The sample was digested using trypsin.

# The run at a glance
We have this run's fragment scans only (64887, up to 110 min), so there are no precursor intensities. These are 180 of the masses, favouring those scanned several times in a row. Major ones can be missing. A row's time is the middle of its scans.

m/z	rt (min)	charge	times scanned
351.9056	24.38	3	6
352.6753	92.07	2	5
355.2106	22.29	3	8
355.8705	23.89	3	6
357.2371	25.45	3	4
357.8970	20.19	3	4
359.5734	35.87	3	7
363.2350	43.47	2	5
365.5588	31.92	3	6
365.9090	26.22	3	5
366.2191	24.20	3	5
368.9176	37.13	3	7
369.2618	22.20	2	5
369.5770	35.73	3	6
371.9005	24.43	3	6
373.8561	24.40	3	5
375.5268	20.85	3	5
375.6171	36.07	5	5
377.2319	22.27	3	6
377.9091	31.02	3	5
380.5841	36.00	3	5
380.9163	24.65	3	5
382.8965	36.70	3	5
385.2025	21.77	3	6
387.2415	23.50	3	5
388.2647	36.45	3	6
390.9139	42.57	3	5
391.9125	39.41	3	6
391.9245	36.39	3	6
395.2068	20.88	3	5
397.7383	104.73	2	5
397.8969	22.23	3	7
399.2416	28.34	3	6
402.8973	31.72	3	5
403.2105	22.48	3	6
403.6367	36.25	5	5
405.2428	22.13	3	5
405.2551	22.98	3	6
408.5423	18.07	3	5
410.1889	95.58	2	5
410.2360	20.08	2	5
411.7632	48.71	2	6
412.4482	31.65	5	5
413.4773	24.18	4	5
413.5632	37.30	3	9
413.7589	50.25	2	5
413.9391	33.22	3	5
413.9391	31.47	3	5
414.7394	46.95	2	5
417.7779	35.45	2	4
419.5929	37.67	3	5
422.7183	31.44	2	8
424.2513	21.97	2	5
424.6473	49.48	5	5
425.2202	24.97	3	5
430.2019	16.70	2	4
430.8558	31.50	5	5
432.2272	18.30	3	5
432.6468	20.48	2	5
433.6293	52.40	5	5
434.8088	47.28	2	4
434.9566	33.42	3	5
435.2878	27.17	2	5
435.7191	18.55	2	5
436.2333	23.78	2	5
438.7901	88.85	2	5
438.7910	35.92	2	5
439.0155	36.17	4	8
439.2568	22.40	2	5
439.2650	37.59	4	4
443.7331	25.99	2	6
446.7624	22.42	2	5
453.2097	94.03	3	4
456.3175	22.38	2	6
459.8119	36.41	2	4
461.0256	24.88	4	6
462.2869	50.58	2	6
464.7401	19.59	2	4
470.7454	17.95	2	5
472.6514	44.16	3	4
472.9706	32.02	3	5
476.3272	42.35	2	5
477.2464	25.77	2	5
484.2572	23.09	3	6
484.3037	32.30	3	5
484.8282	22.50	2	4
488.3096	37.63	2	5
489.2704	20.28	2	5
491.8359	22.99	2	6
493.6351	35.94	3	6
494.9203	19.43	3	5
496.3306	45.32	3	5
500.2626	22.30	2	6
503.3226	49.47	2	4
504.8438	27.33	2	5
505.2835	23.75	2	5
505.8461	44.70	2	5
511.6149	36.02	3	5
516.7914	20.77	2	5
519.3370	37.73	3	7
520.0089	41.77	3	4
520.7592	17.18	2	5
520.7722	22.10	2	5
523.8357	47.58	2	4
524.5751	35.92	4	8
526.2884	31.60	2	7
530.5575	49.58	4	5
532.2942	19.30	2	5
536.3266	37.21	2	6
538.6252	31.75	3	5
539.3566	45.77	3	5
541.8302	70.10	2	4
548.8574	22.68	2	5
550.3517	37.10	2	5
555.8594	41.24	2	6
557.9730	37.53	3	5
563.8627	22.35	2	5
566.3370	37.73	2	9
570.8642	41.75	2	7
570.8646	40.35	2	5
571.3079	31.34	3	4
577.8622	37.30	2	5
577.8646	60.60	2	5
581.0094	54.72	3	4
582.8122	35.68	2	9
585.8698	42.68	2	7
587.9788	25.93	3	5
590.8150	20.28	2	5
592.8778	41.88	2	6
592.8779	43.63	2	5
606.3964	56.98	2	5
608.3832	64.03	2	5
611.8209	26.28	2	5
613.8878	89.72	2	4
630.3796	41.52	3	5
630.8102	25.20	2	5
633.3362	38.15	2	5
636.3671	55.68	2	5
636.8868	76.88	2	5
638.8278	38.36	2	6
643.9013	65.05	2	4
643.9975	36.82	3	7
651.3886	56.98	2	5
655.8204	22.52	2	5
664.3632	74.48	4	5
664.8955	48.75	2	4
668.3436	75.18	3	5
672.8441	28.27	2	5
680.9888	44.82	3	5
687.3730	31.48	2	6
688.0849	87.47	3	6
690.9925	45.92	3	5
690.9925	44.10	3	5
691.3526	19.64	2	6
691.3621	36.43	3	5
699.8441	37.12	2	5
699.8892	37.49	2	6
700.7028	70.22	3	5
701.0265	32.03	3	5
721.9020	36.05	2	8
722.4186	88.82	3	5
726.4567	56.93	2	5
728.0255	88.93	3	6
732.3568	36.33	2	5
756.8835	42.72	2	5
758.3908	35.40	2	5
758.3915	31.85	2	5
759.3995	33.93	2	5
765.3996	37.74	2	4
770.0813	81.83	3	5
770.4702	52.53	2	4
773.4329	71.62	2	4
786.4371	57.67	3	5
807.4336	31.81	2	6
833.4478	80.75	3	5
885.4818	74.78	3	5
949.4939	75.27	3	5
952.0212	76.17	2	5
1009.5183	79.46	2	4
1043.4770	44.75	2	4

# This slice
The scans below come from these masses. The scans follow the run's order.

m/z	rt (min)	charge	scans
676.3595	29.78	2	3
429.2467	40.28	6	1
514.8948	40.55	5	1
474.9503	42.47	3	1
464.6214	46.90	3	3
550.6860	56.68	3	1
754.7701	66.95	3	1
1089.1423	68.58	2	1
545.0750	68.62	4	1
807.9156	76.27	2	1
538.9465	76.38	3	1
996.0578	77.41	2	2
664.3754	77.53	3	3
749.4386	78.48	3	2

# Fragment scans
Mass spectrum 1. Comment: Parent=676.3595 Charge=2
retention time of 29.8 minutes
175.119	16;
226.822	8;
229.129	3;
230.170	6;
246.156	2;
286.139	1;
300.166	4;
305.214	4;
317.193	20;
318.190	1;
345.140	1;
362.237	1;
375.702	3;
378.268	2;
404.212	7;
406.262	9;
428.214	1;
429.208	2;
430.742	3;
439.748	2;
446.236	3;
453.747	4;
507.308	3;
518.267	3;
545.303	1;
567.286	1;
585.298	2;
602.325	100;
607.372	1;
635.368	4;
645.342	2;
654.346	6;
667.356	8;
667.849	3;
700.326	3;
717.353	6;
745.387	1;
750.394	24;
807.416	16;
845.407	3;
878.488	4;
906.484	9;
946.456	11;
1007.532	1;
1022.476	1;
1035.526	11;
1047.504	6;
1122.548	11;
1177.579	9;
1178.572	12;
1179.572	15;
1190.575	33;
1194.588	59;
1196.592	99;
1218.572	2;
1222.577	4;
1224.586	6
Peak annotations: y_1 (175.119), y_2-NH3 (229.129), y_2 (246.156), internal-GVE (286.139), y_3-NH3 (300.166), whole tag (305.214), y_3 (317.193), internal-TQD (345.140), a_1 (378.268), b_1 (406.262), y_4-NH3 (429.208), y_4 (446.236), b_2 (507.308), y_5 (545.303), y_6-NH3 (585.298), y_6 (602.325), a_3 (607.372), b_3 (635.368), parent-H2O²⁺ (667.356), parent-NH3²⁺ (667.849), y_7-NH3 (700.326), y_7 (717.353), b_4 (750.394), b_5 (807.416), y_8 (845.407), a_6 (878.488), b_6 (906.484), y_9 (946.456), a_7 (1007.532), b_7 (1035.526)
Peptide matches:
1. (+304.21)-TTQDGVEAAR, 99%

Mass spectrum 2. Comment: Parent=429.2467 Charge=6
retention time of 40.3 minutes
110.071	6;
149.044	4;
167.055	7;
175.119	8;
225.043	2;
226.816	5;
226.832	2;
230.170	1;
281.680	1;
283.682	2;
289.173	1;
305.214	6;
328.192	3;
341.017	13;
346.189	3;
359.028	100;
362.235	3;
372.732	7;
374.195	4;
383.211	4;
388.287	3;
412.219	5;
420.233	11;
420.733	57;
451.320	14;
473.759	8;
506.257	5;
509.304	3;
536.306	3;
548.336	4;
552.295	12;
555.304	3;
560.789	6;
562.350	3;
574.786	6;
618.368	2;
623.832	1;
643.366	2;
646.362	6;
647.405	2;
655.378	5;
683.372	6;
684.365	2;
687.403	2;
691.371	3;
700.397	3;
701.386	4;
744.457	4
Peak annotations: Imm-H (110.071), y_2-H2O²⁺ (281.680), whole tag (305.214), b_4-H2O²⁺ (383.211), y_1 (451.320), b_7²⁺ (506.257), b_2 (509.304), y_2-H2O (562.350), b_8²⁺ (574.786), a_3 (618.368), parent⁴⁺ (643.366), b_3 (646.362), internal-VK(+304.21)D (647.405), internal-PVK(+304.21)D (744.457)
Peptide matches:
1. (+304.21)-FGHHGGNHPVK(+304.21)DVEK(+304.21), 90%

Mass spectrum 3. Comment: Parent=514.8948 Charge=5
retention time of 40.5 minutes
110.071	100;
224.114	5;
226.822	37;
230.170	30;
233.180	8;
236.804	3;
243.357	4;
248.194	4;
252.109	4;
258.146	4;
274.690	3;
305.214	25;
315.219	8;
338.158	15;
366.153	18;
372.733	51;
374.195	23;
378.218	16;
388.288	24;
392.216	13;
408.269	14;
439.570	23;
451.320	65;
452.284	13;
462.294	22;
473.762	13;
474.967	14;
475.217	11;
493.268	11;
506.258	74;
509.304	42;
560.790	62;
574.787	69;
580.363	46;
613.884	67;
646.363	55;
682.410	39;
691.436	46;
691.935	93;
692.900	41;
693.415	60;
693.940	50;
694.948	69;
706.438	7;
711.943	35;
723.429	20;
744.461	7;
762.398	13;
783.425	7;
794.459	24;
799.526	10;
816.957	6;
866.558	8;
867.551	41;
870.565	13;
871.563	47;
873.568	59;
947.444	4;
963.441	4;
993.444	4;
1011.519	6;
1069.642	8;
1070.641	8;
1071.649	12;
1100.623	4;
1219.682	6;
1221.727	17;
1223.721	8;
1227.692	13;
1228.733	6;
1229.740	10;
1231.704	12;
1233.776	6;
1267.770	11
Same neutral mass as scan 2, at another charge and at about the same time. Recurring here: that scan's b_2, b_3, b_7²⁺, b_8²⁺ and y_1.
Peak annotations: Imm-H (110.071), internal-HGG (252.109), whole tag (305.214), internal-HGGN (366.153), b_4²⁺ (392.216), y_1 (451.320), b_1 (452.284), y_7³⁺ (474.967), b_7²⁺ (506.258), b_2 (509.304), b_8²⁺ (574.787), y_2 (580.363), y_5²⁺ (613.884), b_3 (646.363), y_7²⁺ (711.943), internal-PVK(+304.21)D (744.461), b_4 (783.425), y_4 (794.459)
Peptide matches:
1. (+304.21)-FGHHGGNHPVK(+304.21)DVEK(+304.21), 99%

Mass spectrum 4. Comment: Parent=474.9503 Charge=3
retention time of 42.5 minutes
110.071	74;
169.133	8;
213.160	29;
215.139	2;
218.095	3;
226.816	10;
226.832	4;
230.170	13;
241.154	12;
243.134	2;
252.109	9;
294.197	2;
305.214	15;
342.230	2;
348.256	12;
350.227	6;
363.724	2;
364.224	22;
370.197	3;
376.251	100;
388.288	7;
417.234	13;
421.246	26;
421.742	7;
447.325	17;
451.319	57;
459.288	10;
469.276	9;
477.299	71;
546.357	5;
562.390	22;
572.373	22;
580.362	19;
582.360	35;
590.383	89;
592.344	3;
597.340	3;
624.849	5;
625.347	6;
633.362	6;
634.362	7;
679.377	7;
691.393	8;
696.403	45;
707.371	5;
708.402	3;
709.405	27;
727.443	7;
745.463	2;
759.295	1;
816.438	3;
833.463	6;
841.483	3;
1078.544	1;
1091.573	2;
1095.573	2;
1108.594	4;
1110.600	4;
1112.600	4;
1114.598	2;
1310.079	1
Peak annotations: Imm-H (110.071), internal-TL (215.139), internal-HN (252.109), whole tag (305.214), a_1 (348.256), b_4²⁺ (364.224), b_1 (376.251), y_4²⁺ (417.234), b_5²⁺ (421.246), y_1 (451.319), b_2-H2O (459.288), parent-NH3³⁺ (469.276), b_2 (477.299), a_3 (562.390), b_3-H2O (572.373), y_2 (582.360), b_3 (590.383), y_3-NH3 (679.377), y_3 (696.403), b_4 (727.443), y_4-NH3 (816.438), y_4 (833.463), b_5 (841.483)
Peptide matches:
1. (+304.21)-ATLHNMK(+304.21), 99%

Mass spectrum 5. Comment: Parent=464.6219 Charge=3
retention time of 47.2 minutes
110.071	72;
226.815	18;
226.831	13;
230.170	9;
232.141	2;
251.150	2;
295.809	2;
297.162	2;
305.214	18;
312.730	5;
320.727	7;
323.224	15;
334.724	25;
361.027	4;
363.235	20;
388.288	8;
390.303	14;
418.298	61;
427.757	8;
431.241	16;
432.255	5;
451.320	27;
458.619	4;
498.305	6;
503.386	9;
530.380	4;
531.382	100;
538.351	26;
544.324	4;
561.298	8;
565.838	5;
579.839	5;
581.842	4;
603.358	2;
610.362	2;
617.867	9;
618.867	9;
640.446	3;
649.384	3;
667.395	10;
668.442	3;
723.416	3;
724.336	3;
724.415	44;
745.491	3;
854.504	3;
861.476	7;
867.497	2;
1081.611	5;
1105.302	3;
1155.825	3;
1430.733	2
Peak annotations: Imm-H (110.071), internal-LH (251.150), whole tag (305.214), b_3²⁺ (334.724), b_4²⁺ (363.235), a_1 (390.303), b_1 (418.298), b_5²⁺ (427.757), y_5²⁺ (431.241), y_1 (451.320), parent-H2O³⁺ (458.619), a_2 (503.386), b_2 (531.382), y_2 (538.351), a_3 (640.446), y_3-H2O (649.384), y_3 (667.395), b_3 (668.442), y_4 (724.415), b_5 (854.504), y_5 (861.476)
Peptide matches:
1. (+304.21)-LLHGESK(+304.21), 99%

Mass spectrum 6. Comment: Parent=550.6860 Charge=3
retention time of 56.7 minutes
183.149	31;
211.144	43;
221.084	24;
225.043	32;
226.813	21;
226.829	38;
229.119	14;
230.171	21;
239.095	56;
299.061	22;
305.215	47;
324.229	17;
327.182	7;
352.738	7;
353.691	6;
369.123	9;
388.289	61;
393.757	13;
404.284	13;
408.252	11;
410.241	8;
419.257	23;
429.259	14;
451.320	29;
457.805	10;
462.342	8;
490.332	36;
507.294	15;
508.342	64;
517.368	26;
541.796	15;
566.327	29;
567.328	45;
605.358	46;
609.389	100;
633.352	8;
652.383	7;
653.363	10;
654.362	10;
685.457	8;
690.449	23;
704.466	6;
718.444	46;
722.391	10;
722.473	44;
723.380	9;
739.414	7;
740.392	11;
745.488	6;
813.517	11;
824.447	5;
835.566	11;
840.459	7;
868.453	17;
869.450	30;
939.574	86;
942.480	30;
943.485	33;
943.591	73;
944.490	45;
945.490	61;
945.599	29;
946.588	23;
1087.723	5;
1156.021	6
Peak annotations: b_2 (229.119), whole tag (305.215), internal-PLL (324.229), y_4-H2O²⁺ (352.738), b_5²⁺ (408.252), y_1 (451.320), y_6-H2O²⁺ (457.805), y_2-H2O (490.332), y_2 (508.342), internal-DGK(+304.21) (605.358), y_3 (609.389), a_4 (690.449), y_4-H2O (704.466), b_4 (718.444), y_4 (722.473), y_5 (835.566)
Peptide matches:
1. LDGK(+304.21)PLLTGK(+304.21), 99%

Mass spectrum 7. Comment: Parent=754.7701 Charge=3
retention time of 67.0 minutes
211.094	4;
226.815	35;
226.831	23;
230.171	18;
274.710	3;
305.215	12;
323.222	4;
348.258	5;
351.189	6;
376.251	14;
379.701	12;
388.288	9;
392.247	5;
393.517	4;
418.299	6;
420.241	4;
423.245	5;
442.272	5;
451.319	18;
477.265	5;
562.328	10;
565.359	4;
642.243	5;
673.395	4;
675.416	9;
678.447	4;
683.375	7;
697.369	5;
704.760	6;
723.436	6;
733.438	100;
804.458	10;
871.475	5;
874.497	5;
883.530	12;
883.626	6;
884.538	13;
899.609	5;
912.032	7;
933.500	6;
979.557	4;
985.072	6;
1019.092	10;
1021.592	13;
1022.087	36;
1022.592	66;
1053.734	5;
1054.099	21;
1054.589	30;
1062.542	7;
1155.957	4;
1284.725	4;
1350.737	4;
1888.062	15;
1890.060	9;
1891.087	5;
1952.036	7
Peak annotations: whole tag (305.215), a_1 (348.258), b_1 (376.251), y_1 (451.319), b_2 (562.328), b_3 (675.416), parent-CH4SO³⁺ (733.438), b_4 (804.458), y_2 (883.626), b_5 (933.500), y_4 (1053.734), b_6 (1062.542)
Peptide matches:
1. (+304.21)-AWLEEEM(+15.99)GIK(+304.21)K(+304.21), 90%

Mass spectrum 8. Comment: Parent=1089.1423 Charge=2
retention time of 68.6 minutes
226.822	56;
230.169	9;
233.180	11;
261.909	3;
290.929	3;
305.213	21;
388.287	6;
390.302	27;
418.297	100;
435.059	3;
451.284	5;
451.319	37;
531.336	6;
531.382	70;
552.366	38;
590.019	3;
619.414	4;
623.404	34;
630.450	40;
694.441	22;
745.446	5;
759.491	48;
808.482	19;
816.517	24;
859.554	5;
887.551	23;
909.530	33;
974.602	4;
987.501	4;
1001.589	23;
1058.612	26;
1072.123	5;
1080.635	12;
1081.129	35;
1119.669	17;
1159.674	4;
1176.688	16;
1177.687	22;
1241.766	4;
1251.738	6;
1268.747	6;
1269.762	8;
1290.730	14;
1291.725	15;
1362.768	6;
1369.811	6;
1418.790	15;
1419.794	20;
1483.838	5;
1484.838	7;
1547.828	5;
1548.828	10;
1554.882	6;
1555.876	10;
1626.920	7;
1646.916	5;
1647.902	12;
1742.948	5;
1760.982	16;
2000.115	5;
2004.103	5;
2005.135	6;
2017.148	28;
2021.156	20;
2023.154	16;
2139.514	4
Peak annotations: whole tag (305.213), a_1 (390.302), b_1 (418.297), y_1 (451.319), b_2 (531.382), y_2 (552.366), y_3 (623.404), b_3 (630.450), y_4 (694.441), b_4 (759.491), y_5 (808.482), b_5 (816.517), a_6 (859.554), b_6 (887.551), y_6 (909.530), b_7 (1001.589), b_8 (1058.612), parent-NH3²⁺ (1080.635), y_8 (1119.669), y_9 (1176.688), y_9 isotope (1177.687), b_10 (1268.747), y_10 (1290.730), y_10 isotope (1291.725), b_11 (1369.811), y_12 (1418.790), y_12 isotope (1419.794), b_12 (1483.838), b_12 isotope (1484.838), y_13 (1547.828), y_13 isotope (1548.828), b_13 (1554.882), b_13 isotope (1555.876), y_14 (1646.916), y_15-NH3 (1742.948)
Peptide matches:
1. (+304.21)-IIVEGANGPITNAATK(+304.21), 99%

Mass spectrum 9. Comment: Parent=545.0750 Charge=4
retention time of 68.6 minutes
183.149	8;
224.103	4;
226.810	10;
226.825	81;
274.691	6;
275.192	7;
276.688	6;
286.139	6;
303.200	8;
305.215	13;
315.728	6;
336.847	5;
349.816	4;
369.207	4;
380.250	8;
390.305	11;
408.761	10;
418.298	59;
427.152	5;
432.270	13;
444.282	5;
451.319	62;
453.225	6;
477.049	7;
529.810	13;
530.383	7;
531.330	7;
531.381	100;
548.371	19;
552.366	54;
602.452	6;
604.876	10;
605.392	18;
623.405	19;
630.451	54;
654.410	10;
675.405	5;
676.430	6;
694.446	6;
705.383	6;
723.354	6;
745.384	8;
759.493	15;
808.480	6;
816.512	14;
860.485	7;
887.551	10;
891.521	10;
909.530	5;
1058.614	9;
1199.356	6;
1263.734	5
Same neutral mass as scan 8, in a different charge state and at about the same time. Recurring here: scan 8's b_6, b_8, y_1, y_2, y_3, y_4, y_5 and y_6.
Peak annotations: y_2²⁺ (276.688), internal-VEG (286.139), y_3-H2O²⁺ (303.200), whole tag (305.215), a_1 (390.305), b_1 (418.298), y_1 (451.319), b_2 (531.381), y_2 (552.366), a_3 (602.452), y_3-H2O (605.392), y_3 (623.405), b_3 (630.451), y_4-H2O (676.430), y_4 (694.446), b_4 (759.493), y_5 (808.480), b_5 (816.512), b_6 (887.551), y_6-H2O (891.521), y_6 (909.530), b_8 (1058.614)
Peptide matches:
1. (+304.21)-IIVEGANGPITNAATK(+304.21), 99%

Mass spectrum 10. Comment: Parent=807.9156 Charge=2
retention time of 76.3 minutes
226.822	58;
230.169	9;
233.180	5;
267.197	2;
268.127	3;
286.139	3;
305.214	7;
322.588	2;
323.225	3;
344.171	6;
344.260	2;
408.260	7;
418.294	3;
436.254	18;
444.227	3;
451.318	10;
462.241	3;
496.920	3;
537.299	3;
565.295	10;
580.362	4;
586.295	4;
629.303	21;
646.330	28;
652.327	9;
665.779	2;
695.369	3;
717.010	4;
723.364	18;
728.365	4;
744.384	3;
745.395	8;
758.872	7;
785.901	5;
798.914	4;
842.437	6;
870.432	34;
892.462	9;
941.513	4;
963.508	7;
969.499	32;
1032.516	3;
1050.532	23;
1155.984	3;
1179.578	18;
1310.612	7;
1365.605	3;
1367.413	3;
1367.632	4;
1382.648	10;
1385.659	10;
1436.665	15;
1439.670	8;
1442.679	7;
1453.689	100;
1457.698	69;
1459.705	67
Peak annotations: internal-PST-H2O (268.127), internal-PST (286.139), whole tag (305.214), y_2-NH3 (344.171), a_1 (408.260), b_1 (436.254), y_3 (462.241), a_2 (537.299), b_2 (565.295), y_5-NH3 (629.303), y_5 (646.330), b_3 (652.327), a_4 (695.369), b_4 (723.364), y_6-NH3 (728.365), y_6 (745.395), parent-H2O²⁺ (798.914), a_5 (842.437), b_5 (870.432), y_7 (892.462), y_8 (963.508), b_6 (969.499), y_9-H2O (1032.516), y_9 (1050.532), y_10 (1179.578)
Peptide matches:
1. (+304.21)-MESAFVPSTWR, 99%

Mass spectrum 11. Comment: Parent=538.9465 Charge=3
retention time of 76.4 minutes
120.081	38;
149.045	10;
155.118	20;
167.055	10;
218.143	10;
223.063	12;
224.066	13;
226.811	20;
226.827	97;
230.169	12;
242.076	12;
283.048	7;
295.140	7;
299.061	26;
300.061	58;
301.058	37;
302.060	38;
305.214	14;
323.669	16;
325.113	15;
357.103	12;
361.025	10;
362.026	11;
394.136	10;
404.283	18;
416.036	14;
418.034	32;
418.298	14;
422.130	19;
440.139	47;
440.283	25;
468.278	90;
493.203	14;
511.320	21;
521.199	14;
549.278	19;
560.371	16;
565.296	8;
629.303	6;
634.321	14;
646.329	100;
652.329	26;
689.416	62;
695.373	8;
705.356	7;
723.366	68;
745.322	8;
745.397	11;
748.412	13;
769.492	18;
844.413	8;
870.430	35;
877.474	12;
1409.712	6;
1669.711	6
The same neutral mass as scan 10, at another charge and at about the same time. Recurring here: scan 10's b_2, b_3, b_4, b_5, y_5 and y_6.
Peak annotations: Imm-F (120.081), whole tag (305.214), y_5²⁺ (323.669), y_4 (549.278), b_2 (565.296), y_5-NH3 (629.303), b_3-H2O (634.321), y_5 (646.329), b_3 (652.329), a_4 (695.373), b_4-H2O (705.356), b_4 (723.366), y_6 (745.397), b_5 (870.430)
Peptide matches:
1. (+304.21)-MESAFVPSTWR, 99%

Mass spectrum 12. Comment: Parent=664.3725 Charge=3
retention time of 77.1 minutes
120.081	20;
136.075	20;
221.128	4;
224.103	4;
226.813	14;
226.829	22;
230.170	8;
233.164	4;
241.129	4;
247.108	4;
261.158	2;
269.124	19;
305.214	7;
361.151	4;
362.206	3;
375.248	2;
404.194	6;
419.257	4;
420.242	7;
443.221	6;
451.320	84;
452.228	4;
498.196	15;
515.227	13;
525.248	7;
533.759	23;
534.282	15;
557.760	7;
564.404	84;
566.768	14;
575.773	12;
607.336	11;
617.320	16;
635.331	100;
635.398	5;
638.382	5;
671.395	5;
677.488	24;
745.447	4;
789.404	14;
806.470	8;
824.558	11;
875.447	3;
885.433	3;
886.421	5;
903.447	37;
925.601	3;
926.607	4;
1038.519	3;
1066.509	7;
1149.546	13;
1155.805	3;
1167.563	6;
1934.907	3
Peak annotations: Imm-F (120.081), Imm-Y (136.075), internal-FI-CO (233.164), internal-FI (261.158), internal-PGN (269.124), whole tag (305.214), internal-TFI (362.206), b_1 (420.242), y_1 (451.320), b_2 (534.282), y_2 (564.404), a_3 (607.336), b_3-H2O (617.320), b_3 (635.331), y_3 (677.488), b_5 (789.404), y_4 (824.558), b_6-H2O (885.433), b_6-NH3 (886.421), b_6 (903.447), y_5 (925.601), a_7 (1038.519), b_7 (1066.509), b_8-H2O (1149.546), b_8 (1167.563)
Peptide matches:
1. (+304.21)-N(+0.98)NTPGNYTFILK(+304.21), 75%
2. (+304.21)-NN(+0.98)TPGNYTFILK(+304.21), 25%
The site of the modification is ambiguous.

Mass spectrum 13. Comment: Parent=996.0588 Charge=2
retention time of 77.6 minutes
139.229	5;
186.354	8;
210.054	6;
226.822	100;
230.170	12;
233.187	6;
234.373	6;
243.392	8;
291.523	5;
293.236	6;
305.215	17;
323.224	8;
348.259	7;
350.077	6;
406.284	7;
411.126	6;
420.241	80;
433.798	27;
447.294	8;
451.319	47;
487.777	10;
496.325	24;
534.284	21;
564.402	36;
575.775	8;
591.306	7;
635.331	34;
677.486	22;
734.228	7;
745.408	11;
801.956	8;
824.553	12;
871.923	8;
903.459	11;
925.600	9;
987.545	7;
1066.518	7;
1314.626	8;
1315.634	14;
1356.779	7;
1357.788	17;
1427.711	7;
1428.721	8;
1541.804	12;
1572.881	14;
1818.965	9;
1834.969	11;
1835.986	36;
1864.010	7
Peak annotations: whole tag (305.215), b_1 (420.241), y_1 (451.319), b_2 (534.284), y_2 (564.402), b_3 (635.331), y_3 (677.486), y_4 (824.553), y_5 (925.600), parent-NH3²⁺ (987.545), b_7 (1066.518), b_9 (1314.626), y_9 (1356.779), b_10 (1427.711), b_10 isotope (1428.721)
Peptide matches:
1. (+304.21)-N(+0.98)NTPGNYTFILK(+304.21), 98%

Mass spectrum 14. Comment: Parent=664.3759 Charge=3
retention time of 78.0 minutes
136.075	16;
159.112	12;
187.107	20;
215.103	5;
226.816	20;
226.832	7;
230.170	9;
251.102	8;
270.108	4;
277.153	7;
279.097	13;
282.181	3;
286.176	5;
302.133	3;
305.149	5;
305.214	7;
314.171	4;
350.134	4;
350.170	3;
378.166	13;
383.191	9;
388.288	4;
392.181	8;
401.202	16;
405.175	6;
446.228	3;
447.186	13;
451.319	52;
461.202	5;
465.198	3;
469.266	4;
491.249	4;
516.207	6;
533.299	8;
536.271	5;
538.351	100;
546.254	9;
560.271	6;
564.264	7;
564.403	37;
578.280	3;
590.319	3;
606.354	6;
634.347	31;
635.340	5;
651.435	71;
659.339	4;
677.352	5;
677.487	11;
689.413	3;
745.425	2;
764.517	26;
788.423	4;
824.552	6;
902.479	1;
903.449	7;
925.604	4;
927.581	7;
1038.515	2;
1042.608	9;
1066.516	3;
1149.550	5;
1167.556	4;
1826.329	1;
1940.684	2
Same neutral mass as scan 13, at another charge and at about the same time. A modification may sit on another residue here, which would move the fragments between the two sites. Recurring here: that scan's b_7, y_1, y_2, y_3, y_4 and y_5.
Peak annotations: Imm-Y (136.075), internal-PGN(+0.98) (270.108), whole tag (305.214), y_1 (451.319), b_2 (533.299), y_2 (564.403), a_3 (606.354), b_3 (634.347), y_3 (677.487), b_5 (788.423), y_4 (824.552), b_6 (903.449), y_5 (925.604), a_7 (1038.515), b_7 (1066.516), b_8-H2O (1149.550), b_8 (1167.556)
Peptide matches:
1. (+304.21)-NNTPGN(+0.98)YTFILK(+304.21), 99%

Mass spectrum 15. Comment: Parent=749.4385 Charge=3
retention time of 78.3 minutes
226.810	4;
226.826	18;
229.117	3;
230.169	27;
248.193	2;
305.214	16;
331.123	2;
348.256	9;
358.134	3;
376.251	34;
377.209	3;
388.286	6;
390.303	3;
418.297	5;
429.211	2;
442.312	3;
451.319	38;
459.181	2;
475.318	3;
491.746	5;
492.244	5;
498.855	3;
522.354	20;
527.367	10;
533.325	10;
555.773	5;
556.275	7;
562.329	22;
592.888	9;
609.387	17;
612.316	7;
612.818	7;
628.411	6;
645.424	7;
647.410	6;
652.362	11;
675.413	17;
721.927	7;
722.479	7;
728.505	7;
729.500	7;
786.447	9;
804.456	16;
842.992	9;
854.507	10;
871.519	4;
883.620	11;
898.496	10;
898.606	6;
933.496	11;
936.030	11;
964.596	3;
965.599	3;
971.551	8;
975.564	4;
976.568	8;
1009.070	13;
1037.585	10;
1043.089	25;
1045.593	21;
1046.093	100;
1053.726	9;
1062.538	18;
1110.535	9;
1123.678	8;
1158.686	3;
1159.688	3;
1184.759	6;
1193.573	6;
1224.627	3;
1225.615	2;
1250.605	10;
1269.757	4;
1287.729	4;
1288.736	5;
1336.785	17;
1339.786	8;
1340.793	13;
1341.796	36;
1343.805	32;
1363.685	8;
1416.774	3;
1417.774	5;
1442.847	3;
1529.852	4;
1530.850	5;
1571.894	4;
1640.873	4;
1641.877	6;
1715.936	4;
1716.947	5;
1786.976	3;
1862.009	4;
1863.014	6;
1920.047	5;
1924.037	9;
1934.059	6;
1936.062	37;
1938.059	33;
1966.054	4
Compared with scan 7, this peptide measures about 15.99 Da lighter. Recurring here: scan 7's b_2, b_3, b_4, b_5, b_6, y_1, y_2 and y_4.
Peak annotations: whole tag (305.214), a_1 (348.256), b_1 (376.251), internal-WLE (429.211), y_2²⁺ (442.312), y_1 (451.319), y_3²⁺ (498.855), y_4²⁺ (527.367), b_2 (562.329), y_5²⁺ (592.888), b_3 (675.413), y_7²⁺ (721.927), y_8²⁺ (786.447), b_4 (804.456), y_9²⁺ (842.992), y_2 (883.620), b_10²⁺ (898.496), b_5 (933.496), y_10²⁺ (936.030), y_4 (1053.726), b_6 (1062.538), y_5 (1184.759), b_7 (1193.573), b_8 (1250.605), b_9 (1363.685), y_7 (1442.847), y_8 (1571.894)
Peptide matches:
1. (+304.21)-AWLEEEMGIK(+304.21)K(+304.21), 99%
Further peaks fit a co-eluting peptide: (+304.21)-AVGLPEIQVIR (2+), giving b_2 (475.318), y_5 (628.411), b_4 (645.424), y_7 (854.507), b_6 (871.519), y_10 (1123.678)

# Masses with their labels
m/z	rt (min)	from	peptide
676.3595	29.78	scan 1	(+304.21)-TTQDGVEAAR
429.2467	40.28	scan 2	(+304.21)-FGHHGGNHPVK(+304.21)DVEK(+304.21)
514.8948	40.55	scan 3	(+304.21)-FGHHGGNHPVK(+304.21)DVEK(+304.21)
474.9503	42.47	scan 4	(+304.21)-ATLHNMK(+304.21)
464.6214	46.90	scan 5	(+304.21)-LLHGESK(+304.21)
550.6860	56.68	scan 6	LDGK(+304.21)PLLTGK(+304.21)
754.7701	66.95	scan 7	(+304.21)-AWLEEEM(+15.99)GIK(+304.21)K(+304.21)
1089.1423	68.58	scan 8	(+304.21)-IIVEGANGPITNAATK(+304.21)
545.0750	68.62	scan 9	(+304.21)-IIVEGANGPITNAATK(+304.21)
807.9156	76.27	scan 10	(+304.21)-MESAFVPSTWR
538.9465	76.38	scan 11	(+304.21)-MESAFVPSTWR
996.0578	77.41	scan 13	(+304.21)-N(+0.98)NTPGNYTFILK(+304.21)
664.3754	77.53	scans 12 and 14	(+304.21)-NNTPGN(+0.98)YTFILK(+304.21)
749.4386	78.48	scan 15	(+304.21)-AWLEEEMGIK(+304.21)K(+304.21)